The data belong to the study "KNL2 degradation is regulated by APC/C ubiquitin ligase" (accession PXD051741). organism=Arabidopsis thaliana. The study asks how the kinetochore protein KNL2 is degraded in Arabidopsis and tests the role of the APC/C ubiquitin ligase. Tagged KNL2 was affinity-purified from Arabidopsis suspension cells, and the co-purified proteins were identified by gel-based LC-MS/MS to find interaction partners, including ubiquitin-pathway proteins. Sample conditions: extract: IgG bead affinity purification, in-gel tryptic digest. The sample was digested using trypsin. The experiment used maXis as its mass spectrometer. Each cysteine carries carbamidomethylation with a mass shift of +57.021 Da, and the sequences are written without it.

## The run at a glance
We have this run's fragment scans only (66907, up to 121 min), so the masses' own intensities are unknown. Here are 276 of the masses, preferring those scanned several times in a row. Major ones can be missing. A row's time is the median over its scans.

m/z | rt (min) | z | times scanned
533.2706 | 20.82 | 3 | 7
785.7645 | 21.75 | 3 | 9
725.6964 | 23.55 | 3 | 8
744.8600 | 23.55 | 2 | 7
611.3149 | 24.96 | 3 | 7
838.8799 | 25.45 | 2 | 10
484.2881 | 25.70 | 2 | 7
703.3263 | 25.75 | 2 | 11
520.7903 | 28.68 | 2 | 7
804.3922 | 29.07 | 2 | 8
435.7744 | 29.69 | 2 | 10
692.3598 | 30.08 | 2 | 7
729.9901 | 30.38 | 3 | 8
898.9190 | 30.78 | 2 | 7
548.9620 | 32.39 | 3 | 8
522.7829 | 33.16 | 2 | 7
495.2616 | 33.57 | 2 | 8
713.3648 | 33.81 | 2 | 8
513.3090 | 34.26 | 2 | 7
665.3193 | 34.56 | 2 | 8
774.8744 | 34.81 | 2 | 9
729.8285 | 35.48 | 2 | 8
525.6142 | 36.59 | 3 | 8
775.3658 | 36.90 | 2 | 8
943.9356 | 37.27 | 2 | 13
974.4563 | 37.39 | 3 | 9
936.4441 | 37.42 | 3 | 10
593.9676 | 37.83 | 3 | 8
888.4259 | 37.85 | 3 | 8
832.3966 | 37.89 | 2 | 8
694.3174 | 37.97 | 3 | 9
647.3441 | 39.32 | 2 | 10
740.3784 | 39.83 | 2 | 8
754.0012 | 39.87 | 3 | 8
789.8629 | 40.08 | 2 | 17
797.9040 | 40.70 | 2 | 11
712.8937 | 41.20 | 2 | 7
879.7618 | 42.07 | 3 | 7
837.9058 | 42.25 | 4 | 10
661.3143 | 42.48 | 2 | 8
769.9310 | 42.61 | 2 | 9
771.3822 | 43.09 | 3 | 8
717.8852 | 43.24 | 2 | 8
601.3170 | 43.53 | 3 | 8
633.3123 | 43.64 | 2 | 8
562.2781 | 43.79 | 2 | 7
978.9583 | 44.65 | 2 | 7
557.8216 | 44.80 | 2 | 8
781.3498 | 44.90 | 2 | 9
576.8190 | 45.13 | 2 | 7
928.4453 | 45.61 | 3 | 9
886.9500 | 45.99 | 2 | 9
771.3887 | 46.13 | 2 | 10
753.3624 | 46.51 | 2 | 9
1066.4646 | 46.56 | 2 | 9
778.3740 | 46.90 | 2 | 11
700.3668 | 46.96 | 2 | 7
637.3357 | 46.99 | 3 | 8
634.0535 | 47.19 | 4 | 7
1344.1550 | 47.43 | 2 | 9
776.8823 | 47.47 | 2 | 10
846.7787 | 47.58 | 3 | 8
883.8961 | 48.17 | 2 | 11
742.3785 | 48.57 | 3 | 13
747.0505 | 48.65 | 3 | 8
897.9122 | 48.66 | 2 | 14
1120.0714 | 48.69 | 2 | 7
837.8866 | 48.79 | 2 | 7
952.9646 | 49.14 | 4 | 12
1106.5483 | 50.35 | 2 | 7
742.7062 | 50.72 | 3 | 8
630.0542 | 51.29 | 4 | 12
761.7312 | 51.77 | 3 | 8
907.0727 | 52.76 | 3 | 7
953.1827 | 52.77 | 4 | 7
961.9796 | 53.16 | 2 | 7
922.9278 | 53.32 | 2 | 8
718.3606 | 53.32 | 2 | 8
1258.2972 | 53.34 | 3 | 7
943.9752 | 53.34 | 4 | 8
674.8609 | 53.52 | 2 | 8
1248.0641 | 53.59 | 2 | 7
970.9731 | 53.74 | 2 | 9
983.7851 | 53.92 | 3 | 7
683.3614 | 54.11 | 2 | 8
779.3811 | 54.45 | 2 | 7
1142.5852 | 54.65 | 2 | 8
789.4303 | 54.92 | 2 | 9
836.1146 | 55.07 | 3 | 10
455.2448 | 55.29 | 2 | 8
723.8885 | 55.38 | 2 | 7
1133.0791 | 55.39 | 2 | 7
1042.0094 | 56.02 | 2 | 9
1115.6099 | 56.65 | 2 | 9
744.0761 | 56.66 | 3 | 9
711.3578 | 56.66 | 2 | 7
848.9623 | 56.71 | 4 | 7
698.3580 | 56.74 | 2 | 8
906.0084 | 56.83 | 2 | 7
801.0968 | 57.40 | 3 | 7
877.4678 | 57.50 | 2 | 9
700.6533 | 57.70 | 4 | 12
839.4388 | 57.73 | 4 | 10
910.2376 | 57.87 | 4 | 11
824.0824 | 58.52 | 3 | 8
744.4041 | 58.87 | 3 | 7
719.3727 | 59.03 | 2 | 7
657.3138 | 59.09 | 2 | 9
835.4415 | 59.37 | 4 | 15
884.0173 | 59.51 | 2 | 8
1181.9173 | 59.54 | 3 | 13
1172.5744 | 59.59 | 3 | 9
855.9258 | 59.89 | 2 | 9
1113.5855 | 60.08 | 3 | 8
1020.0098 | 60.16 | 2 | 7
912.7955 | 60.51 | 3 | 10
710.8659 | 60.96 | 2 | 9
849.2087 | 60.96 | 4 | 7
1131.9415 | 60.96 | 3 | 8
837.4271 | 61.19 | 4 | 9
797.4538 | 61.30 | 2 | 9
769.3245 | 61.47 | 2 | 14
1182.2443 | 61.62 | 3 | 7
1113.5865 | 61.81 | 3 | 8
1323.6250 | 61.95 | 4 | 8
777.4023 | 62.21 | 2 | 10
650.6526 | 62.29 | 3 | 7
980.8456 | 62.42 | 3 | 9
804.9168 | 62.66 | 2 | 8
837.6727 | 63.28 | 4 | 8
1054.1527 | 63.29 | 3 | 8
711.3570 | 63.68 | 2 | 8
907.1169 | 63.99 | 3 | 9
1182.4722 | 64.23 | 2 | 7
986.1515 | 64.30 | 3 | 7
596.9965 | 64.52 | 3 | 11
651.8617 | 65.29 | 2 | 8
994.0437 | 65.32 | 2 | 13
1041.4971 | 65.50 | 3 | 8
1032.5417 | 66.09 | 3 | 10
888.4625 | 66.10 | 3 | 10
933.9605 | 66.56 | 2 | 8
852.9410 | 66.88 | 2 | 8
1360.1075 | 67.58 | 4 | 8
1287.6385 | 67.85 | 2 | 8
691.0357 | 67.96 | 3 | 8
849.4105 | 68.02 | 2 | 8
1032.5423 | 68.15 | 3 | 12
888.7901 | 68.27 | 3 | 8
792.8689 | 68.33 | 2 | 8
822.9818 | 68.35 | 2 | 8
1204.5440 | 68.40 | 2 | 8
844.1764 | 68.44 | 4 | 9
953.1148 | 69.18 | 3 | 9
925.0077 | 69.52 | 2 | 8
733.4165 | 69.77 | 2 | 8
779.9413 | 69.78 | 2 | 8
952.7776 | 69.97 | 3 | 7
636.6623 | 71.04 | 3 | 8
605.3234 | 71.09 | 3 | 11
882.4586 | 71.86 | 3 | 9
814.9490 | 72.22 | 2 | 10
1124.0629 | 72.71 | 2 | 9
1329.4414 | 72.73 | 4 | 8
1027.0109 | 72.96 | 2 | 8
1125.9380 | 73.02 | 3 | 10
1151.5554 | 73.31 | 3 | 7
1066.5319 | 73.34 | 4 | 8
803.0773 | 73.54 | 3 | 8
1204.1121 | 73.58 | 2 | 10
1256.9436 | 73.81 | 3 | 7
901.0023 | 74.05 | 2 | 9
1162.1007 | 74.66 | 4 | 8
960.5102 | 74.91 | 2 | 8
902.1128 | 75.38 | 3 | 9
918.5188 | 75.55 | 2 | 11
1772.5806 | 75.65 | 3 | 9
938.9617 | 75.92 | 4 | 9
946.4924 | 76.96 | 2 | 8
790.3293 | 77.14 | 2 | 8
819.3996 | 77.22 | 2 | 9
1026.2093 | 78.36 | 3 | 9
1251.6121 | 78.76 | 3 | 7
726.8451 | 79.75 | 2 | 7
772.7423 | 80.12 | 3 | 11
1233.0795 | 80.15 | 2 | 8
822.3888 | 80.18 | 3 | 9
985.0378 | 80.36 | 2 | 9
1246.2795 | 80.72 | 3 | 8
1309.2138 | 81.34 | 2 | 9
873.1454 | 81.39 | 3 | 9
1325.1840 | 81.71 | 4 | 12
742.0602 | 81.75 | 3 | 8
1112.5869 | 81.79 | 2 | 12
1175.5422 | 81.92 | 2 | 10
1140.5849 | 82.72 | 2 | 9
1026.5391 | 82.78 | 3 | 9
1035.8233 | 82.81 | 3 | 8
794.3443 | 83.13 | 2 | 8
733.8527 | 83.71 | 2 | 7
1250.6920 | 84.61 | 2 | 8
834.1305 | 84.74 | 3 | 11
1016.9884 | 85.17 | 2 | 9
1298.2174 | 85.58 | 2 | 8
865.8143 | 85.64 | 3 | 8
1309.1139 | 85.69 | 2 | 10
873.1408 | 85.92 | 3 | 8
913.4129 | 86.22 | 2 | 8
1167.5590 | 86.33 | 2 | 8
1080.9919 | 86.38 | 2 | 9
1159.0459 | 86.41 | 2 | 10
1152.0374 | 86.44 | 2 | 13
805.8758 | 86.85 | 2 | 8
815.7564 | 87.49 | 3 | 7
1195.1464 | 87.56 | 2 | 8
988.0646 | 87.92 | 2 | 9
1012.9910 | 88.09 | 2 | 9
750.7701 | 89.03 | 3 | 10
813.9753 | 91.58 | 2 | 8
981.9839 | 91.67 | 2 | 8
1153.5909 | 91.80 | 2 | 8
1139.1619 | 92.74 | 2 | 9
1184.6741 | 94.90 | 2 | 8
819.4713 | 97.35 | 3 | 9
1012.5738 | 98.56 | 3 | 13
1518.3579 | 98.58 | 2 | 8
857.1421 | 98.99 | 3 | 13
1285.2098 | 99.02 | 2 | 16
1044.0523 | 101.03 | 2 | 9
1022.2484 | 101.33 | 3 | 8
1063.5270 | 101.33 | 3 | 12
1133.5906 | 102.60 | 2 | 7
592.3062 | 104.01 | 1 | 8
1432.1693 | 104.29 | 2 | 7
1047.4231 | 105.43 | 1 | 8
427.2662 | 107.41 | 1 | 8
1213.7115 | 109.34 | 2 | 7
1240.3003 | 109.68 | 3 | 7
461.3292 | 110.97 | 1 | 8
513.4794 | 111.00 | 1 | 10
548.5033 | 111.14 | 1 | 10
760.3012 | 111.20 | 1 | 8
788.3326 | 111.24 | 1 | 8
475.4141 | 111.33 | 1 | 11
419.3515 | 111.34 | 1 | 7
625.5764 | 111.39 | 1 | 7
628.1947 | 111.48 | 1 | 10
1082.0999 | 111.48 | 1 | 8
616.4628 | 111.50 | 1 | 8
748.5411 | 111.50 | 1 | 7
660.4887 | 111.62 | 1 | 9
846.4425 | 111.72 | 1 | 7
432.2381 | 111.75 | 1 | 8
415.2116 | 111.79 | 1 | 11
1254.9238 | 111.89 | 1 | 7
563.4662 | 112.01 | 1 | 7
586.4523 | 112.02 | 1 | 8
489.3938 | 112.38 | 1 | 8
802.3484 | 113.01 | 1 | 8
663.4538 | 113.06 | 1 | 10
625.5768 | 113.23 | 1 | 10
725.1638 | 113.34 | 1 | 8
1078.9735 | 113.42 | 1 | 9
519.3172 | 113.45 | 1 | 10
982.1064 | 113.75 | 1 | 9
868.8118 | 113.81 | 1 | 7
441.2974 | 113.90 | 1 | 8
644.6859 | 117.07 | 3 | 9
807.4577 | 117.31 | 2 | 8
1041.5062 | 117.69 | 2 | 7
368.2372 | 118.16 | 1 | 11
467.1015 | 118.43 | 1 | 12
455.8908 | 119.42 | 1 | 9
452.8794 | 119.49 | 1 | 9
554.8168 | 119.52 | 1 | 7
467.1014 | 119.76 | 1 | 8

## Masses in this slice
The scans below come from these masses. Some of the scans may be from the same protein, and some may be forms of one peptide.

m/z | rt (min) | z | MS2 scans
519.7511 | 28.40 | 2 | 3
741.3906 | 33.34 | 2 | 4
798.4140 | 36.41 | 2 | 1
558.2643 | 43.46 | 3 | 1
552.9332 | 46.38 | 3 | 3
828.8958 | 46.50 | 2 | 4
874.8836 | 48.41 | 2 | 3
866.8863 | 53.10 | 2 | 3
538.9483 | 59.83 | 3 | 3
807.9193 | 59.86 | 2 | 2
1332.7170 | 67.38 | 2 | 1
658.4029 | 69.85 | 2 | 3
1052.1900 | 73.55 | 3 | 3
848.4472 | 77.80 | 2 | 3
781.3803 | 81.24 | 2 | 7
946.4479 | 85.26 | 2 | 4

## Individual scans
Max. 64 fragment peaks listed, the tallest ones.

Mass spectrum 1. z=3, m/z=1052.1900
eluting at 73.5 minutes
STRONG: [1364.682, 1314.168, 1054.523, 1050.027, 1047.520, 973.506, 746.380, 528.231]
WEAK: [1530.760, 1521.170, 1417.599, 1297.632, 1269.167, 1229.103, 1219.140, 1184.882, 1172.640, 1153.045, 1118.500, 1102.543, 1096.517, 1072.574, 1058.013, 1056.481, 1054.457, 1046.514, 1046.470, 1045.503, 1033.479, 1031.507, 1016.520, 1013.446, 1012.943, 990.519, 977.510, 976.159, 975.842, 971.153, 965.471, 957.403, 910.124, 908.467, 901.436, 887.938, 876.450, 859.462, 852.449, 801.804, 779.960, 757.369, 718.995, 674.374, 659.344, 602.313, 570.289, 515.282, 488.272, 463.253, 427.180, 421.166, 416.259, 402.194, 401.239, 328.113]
Marked peaks:
b3	328.11
b4	427.18
y9++	515.28
b5	528.23
y15++	887.94
y17++	1031.51
p-NH3+++	1046.51
y22++	1314.17
y23++	1364.68
Putative peptide: DDPVTPLLNQWTYQAM(+15.99)VHELIGLQDNK, possible, 60%; else something unlisted, possible, 40%
From: Vacuolar protein sorting-associated protein 45 homolog (VPS45, O49048), if the peptide is right

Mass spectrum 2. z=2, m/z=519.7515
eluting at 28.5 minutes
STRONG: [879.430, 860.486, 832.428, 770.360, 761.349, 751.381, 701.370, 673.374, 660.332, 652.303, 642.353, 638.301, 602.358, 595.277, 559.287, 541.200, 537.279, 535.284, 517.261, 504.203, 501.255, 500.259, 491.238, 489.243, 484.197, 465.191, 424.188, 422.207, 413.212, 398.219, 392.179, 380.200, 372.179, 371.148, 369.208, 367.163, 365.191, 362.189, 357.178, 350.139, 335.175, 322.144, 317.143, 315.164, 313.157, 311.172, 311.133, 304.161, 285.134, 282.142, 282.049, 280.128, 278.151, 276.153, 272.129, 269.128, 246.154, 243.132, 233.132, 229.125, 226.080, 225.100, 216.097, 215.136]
Marked peaks:
a2	233.13
y2	278.15
y3	335.18
y4	422.21
b4	504.20
y5	535.28
b7	761.35
Putative peptide: M(+15.99)LQDISGMK, probable, 90%
From: Vacuolar protein sorting-associated protein 45 homolog (VPS45, O49048)

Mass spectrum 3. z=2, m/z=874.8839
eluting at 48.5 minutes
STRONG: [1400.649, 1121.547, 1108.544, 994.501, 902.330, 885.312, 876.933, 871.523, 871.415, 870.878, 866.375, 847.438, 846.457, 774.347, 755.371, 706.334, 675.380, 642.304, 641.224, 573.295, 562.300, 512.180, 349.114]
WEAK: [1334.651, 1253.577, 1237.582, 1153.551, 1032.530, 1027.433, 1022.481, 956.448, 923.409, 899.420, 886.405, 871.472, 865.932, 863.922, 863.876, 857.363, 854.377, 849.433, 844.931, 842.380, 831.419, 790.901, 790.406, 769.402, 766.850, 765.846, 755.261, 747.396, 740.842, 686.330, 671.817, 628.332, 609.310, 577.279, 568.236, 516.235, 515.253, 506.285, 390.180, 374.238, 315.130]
Marked peaks:
b3	349.11
y3	374.24
b4	512.18
y5	562.30
b5	641.22
y6	675.38
b6	755.26
y13++	774.35
y7	790.41
y8	847.44
p-NH3++	866.38
b7-NH3	885.31
b7	902.33
y9	994.50
y10	1108.54
y11	1237.58
y12	1400.65
Putative peptide: SNM(+15.99)YENFGDIGMNIK, confident, 99%
From: Vacuolar protein sorting-associated protein 45 homolog (VPS45, O49048)

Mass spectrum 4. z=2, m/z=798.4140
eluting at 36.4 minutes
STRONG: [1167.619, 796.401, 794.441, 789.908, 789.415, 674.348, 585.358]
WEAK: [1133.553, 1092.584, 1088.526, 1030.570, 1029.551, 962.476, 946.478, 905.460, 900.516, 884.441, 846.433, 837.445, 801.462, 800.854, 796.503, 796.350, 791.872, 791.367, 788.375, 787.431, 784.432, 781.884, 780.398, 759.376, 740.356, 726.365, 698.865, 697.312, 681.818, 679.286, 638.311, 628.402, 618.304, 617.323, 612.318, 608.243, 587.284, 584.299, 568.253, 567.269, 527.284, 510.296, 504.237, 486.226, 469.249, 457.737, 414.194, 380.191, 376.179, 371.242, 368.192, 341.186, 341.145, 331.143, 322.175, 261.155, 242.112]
Marked peaks:
y2	261.16
b3	331.14
y3	376.18
internal-HEL	380.19
internal-GLQD	414.19
y4-H2O	486.23
y4	504.24
b5	567.27
y5	617.32
y6	674.35
b6-NH3	679.29
y12++	698.87
y7	787.43
p-H2O++	789.42
p-NH3++	789.91
y8	900.52
b8-NH3	905.46
b9-NH3	962.48
y9	1029.55
b10	1092.58
Putative peptide: QAMVHELIGLQDNK, confident, 99%
From: Vacuolar protein sorting-associated protein 45 homolog (VPS45, O49048)

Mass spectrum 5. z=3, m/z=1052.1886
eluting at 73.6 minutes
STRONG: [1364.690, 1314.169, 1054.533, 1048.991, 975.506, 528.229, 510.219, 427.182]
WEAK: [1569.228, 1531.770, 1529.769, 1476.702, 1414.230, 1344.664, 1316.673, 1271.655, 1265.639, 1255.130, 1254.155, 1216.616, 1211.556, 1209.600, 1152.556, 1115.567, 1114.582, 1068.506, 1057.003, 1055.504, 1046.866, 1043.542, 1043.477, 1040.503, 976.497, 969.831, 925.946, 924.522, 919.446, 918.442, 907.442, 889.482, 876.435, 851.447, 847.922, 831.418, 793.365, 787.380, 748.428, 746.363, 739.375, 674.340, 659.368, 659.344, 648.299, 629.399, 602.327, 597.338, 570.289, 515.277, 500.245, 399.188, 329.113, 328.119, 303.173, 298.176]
Marked peaks:
internal-PVT	298.18
a4	399.19
b4	427.18
b5-H2O	510.22
y9++	515.28
b5	528.23
y6	674.34
b8	851.45
y25+++	975.51
y19++	1152.56
y21++	1265.64
y22++	1314.17
y23++	1364.69
y24++	1414.23
Putative peptide: DDPVTPLLNQWTYQAM(+15.99)VHELIGLQDNK, probable, 90%
From: Vacuolar protein sorting-associated protein 45 homolog (VPS45, O49048)

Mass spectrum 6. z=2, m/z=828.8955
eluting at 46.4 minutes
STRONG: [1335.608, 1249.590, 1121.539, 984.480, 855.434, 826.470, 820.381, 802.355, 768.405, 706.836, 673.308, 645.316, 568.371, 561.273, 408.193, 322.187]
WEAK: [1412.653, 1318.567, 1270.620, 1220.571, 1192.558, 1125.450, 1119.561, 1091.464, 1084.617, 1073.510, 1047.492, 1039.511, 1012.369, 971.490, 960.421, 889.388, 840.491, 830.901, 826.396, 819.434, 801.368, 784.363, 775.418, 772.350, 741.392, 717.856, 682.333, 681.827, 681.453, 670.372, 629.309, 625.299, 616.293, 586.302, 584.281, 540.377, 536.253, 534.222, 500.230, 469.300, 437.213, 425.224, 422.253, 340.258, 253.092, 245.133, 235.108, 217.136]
Marked peaks:
a2	217.14
b2	245.13
y2	322.19
b3	408.19
y3	437.21
b4	536.25
y9++	561.27
y4	584.28
y10-H2O++	616.29
y10++	625.30
a5	645.32
b5	673.31
y11++	706.84
y6	768.41
y12++	772.35
b6	802.36
p-NH3++	820.38
y7	855.43
b7	889.39
b8	960.42
y8	984.48
b9	1073.51
y9	1121.54
b10	1220.57
y10	1249.59
b11-NH3	1318.57
b11	1335.61
y11	1412.65
Putative peptide: LMYQHESALFDFR, confident, 99%
From: Vacuolar protein sorting-associated protein 45 homolog (VPS45, O49048)

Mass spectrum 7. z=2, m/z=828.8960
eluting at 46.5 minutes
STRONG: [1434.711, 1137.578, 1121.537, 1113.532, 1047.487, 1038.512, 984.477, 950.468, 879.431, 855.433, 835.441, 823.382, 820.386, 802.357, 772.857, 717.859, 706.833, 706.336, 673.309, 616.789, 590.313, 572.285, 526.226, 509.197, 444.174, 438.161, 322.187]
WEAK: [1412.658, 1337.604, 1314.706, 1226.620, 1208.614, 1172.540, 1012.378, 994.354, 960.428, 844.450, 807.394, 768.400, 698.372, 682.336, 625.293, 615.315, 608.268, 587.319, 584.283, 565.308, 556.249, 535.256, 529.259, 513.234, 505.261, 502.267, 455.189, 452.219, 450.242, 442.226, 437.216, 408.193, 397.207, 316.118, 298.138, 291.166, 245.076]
The same precursor as scan 6 and at about the same time. Recurring here: that scan's y4, y6, y7, y8, y9, y10++, y11 and y11++.
Marked peaks:
y2	322.19
b3	408.19
y3	437.22
y4	584.28
y10-NH3++	616.79
y10++	625.29
b5	673.31
y11++	706.83
y6	768.40
b6	802.36
p-NH3++	820.39
y7	855.43
b8	960.43
y8	984.48
y9	1121.54
y11	1412.66
Putative peptide: LMYQHESALFDFR, confident, 99%
From: Vacuolar protein sorting-associated protein 45 homolog (VPS45, O49048)

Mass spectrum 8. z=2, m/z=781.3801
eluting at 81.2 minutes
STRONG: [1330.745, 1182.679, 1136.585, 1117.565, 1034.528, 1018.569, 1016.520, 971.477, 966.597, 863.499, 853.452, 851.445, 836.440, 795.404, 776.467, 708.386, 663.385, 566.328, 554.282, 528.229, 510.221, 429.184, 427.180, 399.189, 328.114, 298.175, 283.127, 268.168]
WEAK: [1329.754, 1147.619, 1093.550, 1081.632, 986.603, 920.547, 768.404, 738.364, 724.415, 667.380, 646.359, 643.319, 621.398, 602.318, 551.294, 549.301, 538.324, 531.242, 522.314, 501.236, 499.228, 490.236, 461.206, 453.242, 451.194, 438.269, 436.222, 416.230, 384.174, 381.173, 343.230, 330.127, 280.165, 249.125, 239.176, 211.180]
Compared with scan 5, the neutral mass is about 1592.80 Da lighter. Shared peaks include scan 5's b4, b5 and b8.
Marked peaks:
internal-PVT-H2O	280.17
y2	283.13
internal-PVT	298.18
b3	328.11
a4	399.19
b4	427.18
internal-NQW	429.18
internal-PLLN	438.27
y3-H2O	451.19
b5-H2O	510.22
b5	528.23
internal-PLLNQ	566.33
internal-PVTPLL	621.40
b7	738.36
b8	851.45
y8-H2O	1016.52
y8	1034.53
b10	1093.55
y9-H2O	1117.57
Putative peptide: DDPVTPLLNQWTY, confident, 99%
From: Vacuolar protein sorting-associated protein 45 homolog (VPS45, O49048)

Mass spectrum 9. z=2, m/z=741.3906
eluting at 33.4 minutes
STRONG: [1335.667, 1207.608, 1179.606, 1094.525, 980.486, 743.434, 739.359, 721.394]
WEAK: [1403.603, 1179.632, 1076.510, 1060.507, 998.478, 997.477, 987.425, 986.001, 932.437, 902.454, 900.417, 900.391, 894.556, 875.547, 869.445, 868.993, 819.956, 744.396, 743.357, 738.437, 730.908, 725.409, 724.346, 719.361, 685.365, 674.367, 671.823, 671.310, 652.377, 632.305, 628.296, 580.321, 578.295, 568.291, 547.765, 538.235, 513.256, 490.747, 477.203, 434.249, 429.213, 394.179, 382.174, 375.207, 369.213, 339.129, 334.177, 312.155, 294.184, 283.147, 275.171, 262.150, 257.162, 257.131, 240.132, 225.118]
Marked peaks:
y2-H2O	257.16
y2	275.17
a2	283.15
b8++	490.75
b9++	547.77
b4	580.32
internal-PTSDNI	628.30
y8	902.45
b8	980.49
b9-H2O	1076.51
b9	1094.53
a10	1179.61
b10	1207.61
b11	1335.67
Putative peptide: YFIRPTSDNIQK, likely, 70%; else something unlisted, unlikely, 30%
From: Vacuolar protein sorting-associated protein 45 homolog (VPS45, O49048), if the peptide is right

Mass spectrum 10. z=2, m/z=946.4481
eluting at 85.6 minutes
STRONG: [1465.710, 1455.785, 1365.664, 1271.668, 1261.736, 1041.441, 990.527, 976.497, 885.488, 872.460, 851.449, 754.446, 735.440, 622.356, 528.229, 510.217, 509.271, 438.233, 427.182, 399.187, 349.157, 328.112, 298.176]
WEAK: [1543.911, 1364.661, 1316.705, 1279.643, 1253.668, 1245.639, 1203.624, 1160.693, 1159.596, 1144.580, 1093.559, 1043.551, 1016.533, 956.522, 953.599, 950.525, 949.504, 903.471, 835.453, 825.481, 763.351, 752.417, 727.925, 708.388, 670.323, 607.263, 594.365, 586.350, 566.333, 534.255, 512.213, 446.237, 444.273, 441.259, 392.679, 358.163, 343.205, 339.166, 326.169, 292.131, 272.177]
Relative to scan 8, the neutral mass is about 330.14 Da heavier. Recurring here: scan 8's b3, b4, b5, b8 and b10. Shifted by that mass: scan 8's y8 to 1364.66 (y11 here).
Marked peaks:
internal-PVT	298.18
b3	328.11
y3	349.16
a4	399.19
b4	427.18
b5-H2O	510.22
y4	512.21
b5	528.23
b6-H2O	607.26
b8	851.45
y8	1041.44
b10	1093.56
b11	1279.64
y11	1364.66
y12	1465.71
Putative peptide: DDPVTPLLNQWTYQAM, confident, 99%
From: Vacuolar protein sorting-associated protein 45 homolog (VPS45, O49048)

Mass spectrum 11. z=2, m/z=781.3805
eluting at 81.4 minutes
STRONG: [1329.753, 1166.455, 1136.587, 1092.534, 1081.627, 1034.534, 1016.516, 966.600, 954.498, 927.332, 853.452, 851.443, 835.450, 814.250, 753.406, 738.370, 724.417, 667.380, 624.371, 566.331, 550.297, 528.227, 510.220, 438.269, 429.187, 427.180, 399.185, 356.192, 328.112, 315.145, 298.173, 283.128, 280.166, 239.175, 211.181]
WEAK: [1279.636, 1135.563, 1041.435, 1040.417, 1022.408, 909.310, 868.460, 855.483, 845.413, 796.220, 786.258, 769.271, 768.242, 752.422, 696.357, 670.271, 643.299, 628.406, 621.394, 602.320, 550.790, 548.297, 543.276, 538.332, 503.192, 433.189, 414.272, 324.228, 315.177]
The same precursor as scan 8 and at about the same time. Shared peaks include that scan's b3, b4, b5, b7, b8, y2 and y8.
Marked peaks:
internal-PVT-H2O	280.17
y2	283.13
internal-PVT	298.17
internal-PLL	324.23
b3	328.11
internal-LNQ	356.19
a4	399.19
b4	427.18
internal-NQW	429.19
internal-PLLN	438.27
b5-H2O	510.22
b5	528.23
internal-PLLNQ	566.33
internal-PVTPLL	621.39
b7	738.37
b8	851.44
y8-H2O	1016.52
y8	1034.53
y9	1135.56
b11	1279.64
Putative peptide: DDPVTPLLNQWTY, confident, 99%
From: Vacuolar protein sorting-associated protein 45 homolog (VPS45, O49048)

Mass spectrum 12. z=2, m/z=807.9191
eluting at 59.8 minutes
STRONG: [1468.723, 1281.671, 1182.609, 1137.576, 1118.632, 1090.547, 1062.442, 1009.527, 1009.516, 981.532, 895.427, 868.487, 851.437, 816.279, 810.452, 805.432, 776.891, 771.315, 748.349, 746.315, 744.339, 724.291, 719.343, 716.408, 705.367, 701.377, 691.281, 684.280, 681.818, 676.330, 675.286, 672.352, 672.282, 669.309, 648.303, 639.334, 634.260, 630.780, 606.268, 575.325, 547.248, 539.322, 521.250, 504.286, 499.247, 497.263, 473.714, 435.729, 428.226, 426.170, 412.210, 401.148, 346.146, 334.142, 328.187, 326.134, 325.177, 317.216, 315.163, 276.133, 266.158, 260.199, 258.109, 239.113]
Marked peaks:
y2	260.20
b3	334.14
b8++	521.25
a5	606.27
b5	634.26
b11-H2O++	669.31
y7	868.49
y9	1118.63
b12	1468.72
Putative peptide: FGEYHLFFSNLLK, probable, 95%
From: Vacuolar protein sorting-associated protein 45 homolog (VPS45, O49048)

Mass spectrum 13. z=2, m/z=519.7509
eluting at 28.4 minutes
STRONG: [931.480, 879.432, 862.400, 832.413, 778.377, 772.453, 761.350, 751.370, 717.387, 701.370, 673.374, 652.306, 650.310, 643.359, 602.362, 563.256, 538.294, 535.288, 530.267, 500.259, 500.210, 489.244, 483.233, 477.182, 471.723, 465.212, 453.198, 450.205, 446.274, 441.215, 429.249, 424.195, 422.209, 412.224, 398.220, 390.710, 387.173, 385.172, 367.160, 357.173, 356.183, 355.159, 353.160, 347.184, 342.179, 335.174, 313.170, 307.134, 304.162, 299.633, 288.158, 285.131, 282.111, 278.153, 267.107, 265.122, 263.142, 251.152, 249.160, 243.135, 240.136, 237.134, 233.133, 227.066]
The same precursor as scan 2 and at about the same time. Recurring here: that scan's b7, y2, y3, y4 and y5.
Marked peaks:
a2	233.13
y2	278.15
y3	335.17
y4	422.21
y5	535.29
y6	650.31
b7	761.35
y7	778.38
Putative peptide: M(+15.99)LQDISGMK, confident, 99%
From: Vacuolar protein sorting-associated protein 45 homolog (VPS45, O49048)

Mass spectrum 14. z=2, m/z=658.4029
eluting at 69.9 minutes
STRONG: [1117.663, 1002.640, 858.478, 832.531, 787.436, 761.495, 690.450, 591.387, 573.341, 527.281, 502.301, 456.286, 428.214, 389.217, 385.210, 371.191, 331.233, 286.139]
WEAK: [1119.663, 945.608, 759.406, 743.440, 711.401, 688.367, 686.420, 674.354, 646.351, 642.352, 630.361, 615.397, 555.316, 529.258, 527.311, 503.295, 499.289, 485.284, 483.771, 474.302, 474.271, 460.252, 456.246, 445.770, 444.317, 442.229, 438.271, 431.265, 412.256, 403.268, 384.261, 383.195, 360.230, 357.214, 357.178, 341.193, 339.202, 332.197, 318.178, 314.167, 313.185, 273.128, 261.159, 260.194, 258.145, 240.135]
Marked peaks:
y2	260.19
internal-FL	261.16
internal-DGI	286.14
internal-GIAA	313.19
b3	314.17
internal-AVF	318.18
y3	331.23
internal-FLA	332.20
internal-DGIA	357.18
internal-VFL	360.23
b4	371.19
internal-VDGI	385.21
internal-AAVF	389.22
internal-AVFL	431.27
y4	444.32
b6	555.32
y5	591.39
y6	690.45
y7	761.50
y8	832.53
y9	945.61
y10	1002.64
y11	1117.66
Putative peptide: VVDGIAAVFLALK, confident, 99%
From: Vacuolar protein sorting-associated protein 45 homolog (VPS45, O49048)

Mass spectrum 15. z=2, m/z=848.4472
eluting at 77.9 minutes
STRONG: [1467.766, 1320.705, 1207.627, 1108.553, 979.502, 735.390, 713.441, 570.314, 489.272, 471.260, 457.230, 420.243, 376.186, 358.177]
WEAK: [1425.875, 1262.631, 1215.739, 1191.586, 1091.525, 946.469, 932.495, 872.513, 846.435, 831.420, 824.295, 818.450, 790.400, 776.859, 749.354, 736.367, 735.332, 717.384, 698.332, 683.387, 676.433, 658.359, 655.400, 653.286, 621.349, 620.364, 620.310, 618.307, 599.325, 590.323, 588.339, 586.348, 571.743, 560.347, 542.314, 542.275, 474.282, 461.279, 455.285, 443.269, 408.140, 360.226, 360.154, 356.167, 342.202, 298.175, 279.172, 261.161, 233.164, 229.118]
Marked peaks:
b2	229.12
internal-FL-CO	233.16
internal-FL	261.16
internal-LVE	342.20
b3-H2O	358.18
internal-VFL	360.23
b3	376.19
y4	420.24
a4	461.28
b4-H2O	471.26
b4	489.27
a5	560.35
b5	588.34
y6	620.36
b6	717.38
y7	735.39
y9	979.50
y10-NH3	1091.53
y10	1108.55
y11	1207.63
y12	1320.71
y13	1467.77
Putative peptide: EVFLVEMIDSISVSK, confident, 99%
From: Vacuolar protein sorting-associated protein 45 homolog (VPS45, O49048)

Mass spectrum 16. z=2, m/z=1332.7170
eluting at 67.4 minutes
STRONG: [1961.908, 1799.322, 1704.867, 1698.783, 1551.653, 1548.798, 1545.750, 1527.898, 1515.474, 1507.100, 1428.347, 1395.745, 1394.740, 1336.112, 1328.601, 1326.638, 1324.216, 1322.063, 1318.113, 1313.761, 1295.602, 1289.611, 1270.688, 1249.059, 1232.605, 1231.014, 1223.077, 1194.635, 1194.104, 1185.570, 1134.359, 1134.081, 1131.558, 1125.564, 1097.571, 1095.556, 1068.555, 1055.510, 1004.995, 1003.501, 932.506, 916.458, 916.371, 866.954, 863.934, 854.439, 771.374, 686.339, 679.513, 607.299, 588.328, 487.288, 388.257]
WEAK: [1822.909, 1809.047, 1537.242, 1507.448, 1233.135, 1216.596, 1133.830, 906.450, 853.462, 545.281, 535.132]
Marked peaks:
y3	388.26
b8-H2O	853.46
y8	932.51
y9	1095.56
y10	1194.64
b12	1270.69
p-NH3++	1324.22
y12	1394.74
Putative peptide: VLILDSETVSNVSIVYSQSELLQK, possible, 60%; else something unlisted, possible, 40%
From: Vacuolar protein sorting-associated protein 45 homolog (VPS45, O49048), if the peptide is right

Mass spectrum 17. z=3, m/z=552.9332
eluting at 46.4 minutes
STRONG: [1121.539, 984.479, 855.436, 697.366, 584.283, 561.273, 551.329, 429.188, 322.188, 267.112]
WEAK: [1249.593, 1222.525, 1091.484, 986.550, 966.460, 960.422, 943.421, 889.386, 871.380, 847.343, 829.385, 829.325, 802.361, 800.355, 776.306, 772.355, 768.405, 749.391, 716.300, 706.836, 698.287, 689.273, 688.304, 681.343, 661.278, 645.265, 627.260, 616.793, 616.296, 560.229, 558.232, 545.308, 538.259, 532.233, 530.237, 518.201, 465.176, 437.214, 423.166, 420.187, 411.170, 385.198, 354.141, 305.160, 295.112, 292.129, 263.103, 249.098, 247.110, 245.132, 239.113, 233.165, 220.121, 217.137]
The same neutral mass as scan 7, in a different charge state and at about the same time. The peaks in common include that scan's y2, y3, y4, y6, y7, y8, y9 and y11++.
Marked peaks:
a2	217.14
b2	245.13
internal-FD	263.10
internal-YQ	292.13
internal-MY	295.11
y2-NH3	305.16
y2	322.19
internal-HES	354.14
y3-NH3	420.19
internal-YQH	429.19
y3	437.21
internal-YQHE	558.23
internal-MYQH	560.23
y9++	561.27
y4	584.28
y10-H2O++	616.30
y10-NH3++	616.79
y5	697.37
y11++	706.84
y6	768.41
y12++	772.36
b6	802.36
y7	855.44
b7-H2O	871.38
b7	889.39
b8	960.42
y8-H2O	966.46
y8	984.48
y9	1121.54
y10	1249.59
Putative peptide: LMYQHESALFDFR, confident, 99%
From: Vacuolar protein sorting-associated protein 45 homolog (VPS45, O49048)

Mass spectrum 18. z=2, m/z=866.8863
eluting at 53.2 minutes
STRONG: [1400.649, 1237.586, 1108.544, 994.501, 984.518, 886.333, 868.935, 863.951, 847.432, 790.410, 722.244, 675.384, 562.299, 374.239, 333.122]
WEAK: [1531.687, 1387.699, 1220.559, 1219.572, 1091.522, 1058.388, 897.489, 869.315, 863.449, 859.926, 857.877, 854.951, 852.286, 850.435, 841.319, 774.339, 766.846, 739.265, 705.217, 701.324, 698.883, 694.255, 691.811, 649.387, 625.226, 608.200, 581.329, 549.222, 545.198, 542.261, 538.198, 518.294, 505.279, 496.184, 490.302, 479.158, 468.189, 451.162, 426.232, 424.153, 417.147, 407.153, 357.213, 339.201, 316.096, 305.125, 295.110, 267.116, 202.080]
Relative to scan 3, this peptide measures about 16.00 Da lighter. Shared peaks include scan 3's y5, y6, y7, y8, y9, y10, y11 and y12. Moved by the same mass: that scan's b3 to 333.12, b4 to 496.18, b5 to 625.23, b6 to 739.27, b7 to 886.33.
Marked peaks:
b2	202.08
internal-MY-CO	267.12
internal-MY	295.11
a3	305.13
b3-NH3	316.10
b3	333.12
y3-NH3	357.21
y3	374.24
internal-YEN	407.15
internal-MYE	424.15
a4	468.19
b4-NH3	479.16
b4	496.18
y4	505.28
internal-NMYE	538.20
y5	562.30
b5-NH3	608.20
b5	625.23
y6	675.38
b6-NH3	722.24
b6	739.27
y7	790.41
y8	847.43
p-H2O++	857.88
b7-NH3	869.32
b7	886.33
y9	994.50
b9	1058.39
y10-NH3	1091.52
y10	1108.54
y11-H2O	1219.57
y11-NH3	1220.56
y11	1237.59
y12	1400.65
y13	1531.69
Putative peptide: SNMYENFGDIGMNIK, confident, 99%
From: Vacuolar protein sorting-associated protein 45 homolog (VPS45, O49048)

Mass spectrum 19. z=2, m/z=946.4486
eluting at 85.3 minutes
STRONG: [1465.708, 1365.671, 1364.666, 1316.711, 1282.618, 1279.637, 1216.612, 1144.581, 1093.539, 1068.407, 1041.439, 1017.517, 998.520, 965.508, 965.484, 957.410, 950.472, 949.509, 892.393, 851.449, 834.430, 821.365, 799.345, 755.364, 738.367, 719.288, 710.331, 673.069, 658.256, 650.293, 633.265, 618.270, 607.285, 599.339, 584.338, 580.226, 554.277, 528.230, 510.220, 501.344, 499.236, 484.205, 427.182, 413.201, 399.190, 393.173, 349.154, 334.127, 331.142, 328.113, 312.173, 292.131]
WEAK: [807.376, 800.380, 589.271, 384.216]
The same precursor as scan 10 and at about the same time. Shared peaks include scan 10's b4, b5, b8, b11, y3, y8, y11 and y12.
Marked peaks:
b3	328.11
y3-H2O	331.14
y3	349.15
a4	399.19
internal-DPVT	413.20
b4	427.18
b5-H2O	510.22
b5	528.23
b7	738.37
y6	799.35
b8	851.45
b9	965.48
y8	1041.44
b11	1279.64
y11	1364.67
y12	1465.71
Putative peptide: DDPVTPLLNQWTYQAM, confident, 99%
From: Vacuolar protein sorting-associated protein 45 homolog (VPS45, O49048)

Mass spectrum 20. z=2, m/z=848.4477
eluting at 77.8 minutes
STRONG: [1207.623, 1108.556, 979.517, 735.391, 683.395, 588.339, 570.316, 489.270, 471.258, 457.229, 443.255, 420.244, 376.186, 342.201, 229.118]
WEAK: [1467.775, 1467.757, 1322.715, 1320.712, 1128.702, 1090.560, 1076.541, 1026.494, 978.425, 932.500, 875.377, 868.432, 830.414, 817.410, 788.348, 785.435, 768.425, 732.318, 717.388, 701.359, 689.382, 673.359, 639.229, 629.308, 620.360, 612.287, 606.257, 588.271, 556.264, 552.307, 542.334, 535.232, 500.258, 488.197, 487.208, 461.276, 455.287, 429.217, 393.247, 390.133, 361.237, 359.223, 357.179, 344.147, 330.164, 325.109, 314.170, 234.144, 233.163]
Same precursor as scan 15 and at about the same time. Recurring here: that scan's y4, y6, y7, y9, y10, y11, y12 and y13.
Marked peaks:
b2	229.12
y2	234.14
internal-LVE	342.20
b3	376.19
y4	420.24
a4	461.28
b4-H2O	471.26
b4	489.27
b5	588.34
y6	620.36
a6	689.38
b6	717.39
y7	735.39
b7-H2O	830.41
y9	979.52
b9	1076.54
y10-H2O	1090.56
y10	1108.56
y11	1207.62
y12	1320.71
y13	1467.78
Putative peptide: EVFLVEMIDSISVSK, confident, 99%
From: Vacuolar protein sorting-associated protein 45 homolog (VPS45, O49048)

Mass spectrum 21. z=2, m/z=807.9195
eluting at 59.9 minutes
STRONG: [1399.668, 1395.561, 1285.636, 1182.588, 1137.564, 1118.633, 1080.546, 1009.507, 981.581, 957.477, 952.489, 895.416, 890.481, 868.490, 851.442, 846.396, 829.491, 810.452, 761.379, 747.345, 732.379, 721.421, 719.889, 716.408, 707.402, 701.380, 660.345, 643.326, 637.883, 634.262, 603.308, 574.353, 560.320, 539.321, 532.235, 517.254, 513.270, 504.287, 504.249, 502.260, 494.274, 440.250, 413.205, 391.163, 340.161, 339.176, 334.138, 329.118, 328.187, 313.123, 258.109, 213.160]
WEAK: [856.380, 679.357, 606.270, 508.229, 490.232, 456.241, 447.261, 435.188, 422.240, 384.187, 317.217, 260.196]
Same precursor as scan 12 and at about the same time. Shared peaks include scan 12's b3, b5, y2, y7 and y9.
Marked peaks:
y2	260.20
b3	334.14
y5	574.35
a5	606.27
b5	634.26
y6	721.42
b6	747.35
y7	868.49
y8	981.58
y9	1118.63
Putative peptide: FGEYHLFFSNLLK, confident, 99%
From: Vacuolar protein sorting-associated protein 45 homolog (VPS45, O49048)
Probably mixed in: VLDFGAGTGSGFWAVK [z=2] - b2 213.16, y3 317.22, b3 328.19, b6 603.31, b8 761.38, y8 851.44, y9 952.49, y10 1009.51, y11 1080.55, y12 1137.56, y14 1399.67

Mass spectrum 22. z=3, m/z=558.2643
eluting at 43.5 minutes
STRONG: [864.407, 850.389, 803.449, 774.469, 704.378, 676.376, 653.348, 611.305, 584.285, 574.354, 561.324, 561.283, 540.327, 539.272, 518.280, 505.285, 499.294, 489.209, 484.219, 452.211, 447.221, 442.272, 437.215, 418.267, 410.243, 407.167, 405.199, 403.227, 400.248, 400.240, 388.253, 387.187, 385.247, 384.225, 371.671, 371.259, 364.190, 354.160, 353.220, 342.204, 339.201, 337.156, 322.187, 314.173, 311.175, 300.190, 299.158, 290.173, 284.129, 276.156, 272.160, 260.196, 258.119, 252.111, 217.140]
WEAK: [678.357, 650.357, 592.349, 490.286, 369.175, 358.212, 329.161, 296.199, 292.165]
Compared with scan 17, this peptide measures about 15.99 Da heavier. Recurring here: that scan's y2, y3, y4 and y9++.
Marked peaks:
y4-NH3++	284.13
y2	322.19
y3	437.22
y9++	561.28
y4	584.29
Putative peptide: LM(+15.99)YQHESALFDFR, probable, 90%
From: Vacuolar protein sorting-associated protein 45 homolog (VPS45, O49048)

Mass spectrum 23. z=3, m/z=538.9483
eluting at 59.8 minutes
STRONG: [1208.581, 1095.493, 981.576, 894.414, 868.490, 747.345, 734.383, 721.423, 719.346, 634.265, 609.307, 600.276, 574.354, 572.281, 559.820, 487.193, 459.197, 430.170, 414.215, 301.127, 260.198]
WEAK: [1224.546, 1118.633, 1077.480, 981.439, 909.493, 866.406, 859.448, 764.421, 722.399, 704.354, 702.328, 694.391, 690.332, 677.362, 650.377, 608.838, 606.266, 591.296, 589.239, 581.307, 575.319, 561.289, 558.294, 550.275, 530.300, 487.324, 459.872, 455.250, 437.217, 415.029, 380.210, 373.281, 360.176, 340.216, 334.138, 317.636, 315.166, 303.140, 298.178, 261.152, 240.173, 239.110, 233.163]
Same neutral mass as scan 12, in a different charge state and at about the same time. Recurring here: that scan's b3, b5, y2, y7 and y9.
Marked peaks:
y2	260.20
internal-YH	301.13
internal-SNL	315.17
b5++	317.64
b3	334.14
y3	373.28
internal-YHL	414.22
internal-EYH	430.17
internal-GEYH	487.19
y4	487.32
y9++	559.82
y5	574.35
a5	606.27
b5	634.27
a6	719.35
y6	721.42
y12++	734.38
b6	747.35
y7	868.49
b7	894.41
y8	981.58
y9	1118.63
b10-H2O	1224.55
Putative peptide: FGEYHLFFSNLLK, confident, 99%
From: Vacuolar protein sorting-associated protein 45 homolog (VPS45, O49048)

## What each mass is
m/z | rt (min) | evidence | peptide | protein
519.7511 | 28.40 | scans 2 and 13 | M(+15.99)LQDISGMK | VPS45
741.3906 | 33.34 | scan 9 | YFIRPTSDNIQK (uncertain) | VPS45, if the peptide is right
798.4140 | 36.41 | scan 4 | QAMVHELIGLQDNK | VPS45
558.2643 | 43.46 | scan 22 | LM(+15.99)YQHESALFDFR | VPS45
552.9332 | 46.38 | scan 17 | LMYQHESALFDFR | VPS45
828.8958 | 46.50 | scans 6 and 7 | LMYQHESALFDFR | VPS45
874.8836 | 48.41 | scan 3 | SNM(+15.99)YENFGDIGMNIK | VPS45
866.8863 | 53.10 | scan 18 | SNMYENFGDIGMNIK | VPS45
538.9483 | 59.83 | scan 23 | FGEYHLFFSNLLK | VPS45
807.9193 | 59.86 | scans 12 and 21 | FGEYHLFFSNLLK | VPS45
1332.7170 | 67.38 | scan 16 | VLILDSETVSNVSIVYSQSELLQK (uncertain) | VPS45, if the peptide is right
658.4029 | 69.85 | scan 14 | VVDGIAAVFLALK | VPS45
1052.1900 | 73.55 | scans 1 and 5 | DDPVTPLLNQWTYQAM(+15.99)VHELIGLQDNK | VPS45
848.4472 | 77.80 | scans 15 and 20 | EVFLVEMIDSISVSK | VPS45
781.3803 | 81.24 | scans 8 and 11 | DDPVTPLLNQWTY | VPS45
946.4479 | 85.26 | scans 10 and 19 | DDPVTPLLNQWTYQAM | VPS45

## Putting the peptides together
- Scans 2, 3, 4, 5, 6, 7, 8, 10, 11, 12, 13, 14, 15, 17, 18, 19, 20, 21, 22 and 23: 10 peptides of Vacuolar protein sorting-associated protein 45 homolog (VPS45, O49048). These scans cover residues 14-22, 47-61, 92-104, 166-178, 202-214, 229-255 and 284-298 of its 569 residues. Scans 1, 9 and 16 may belong here too.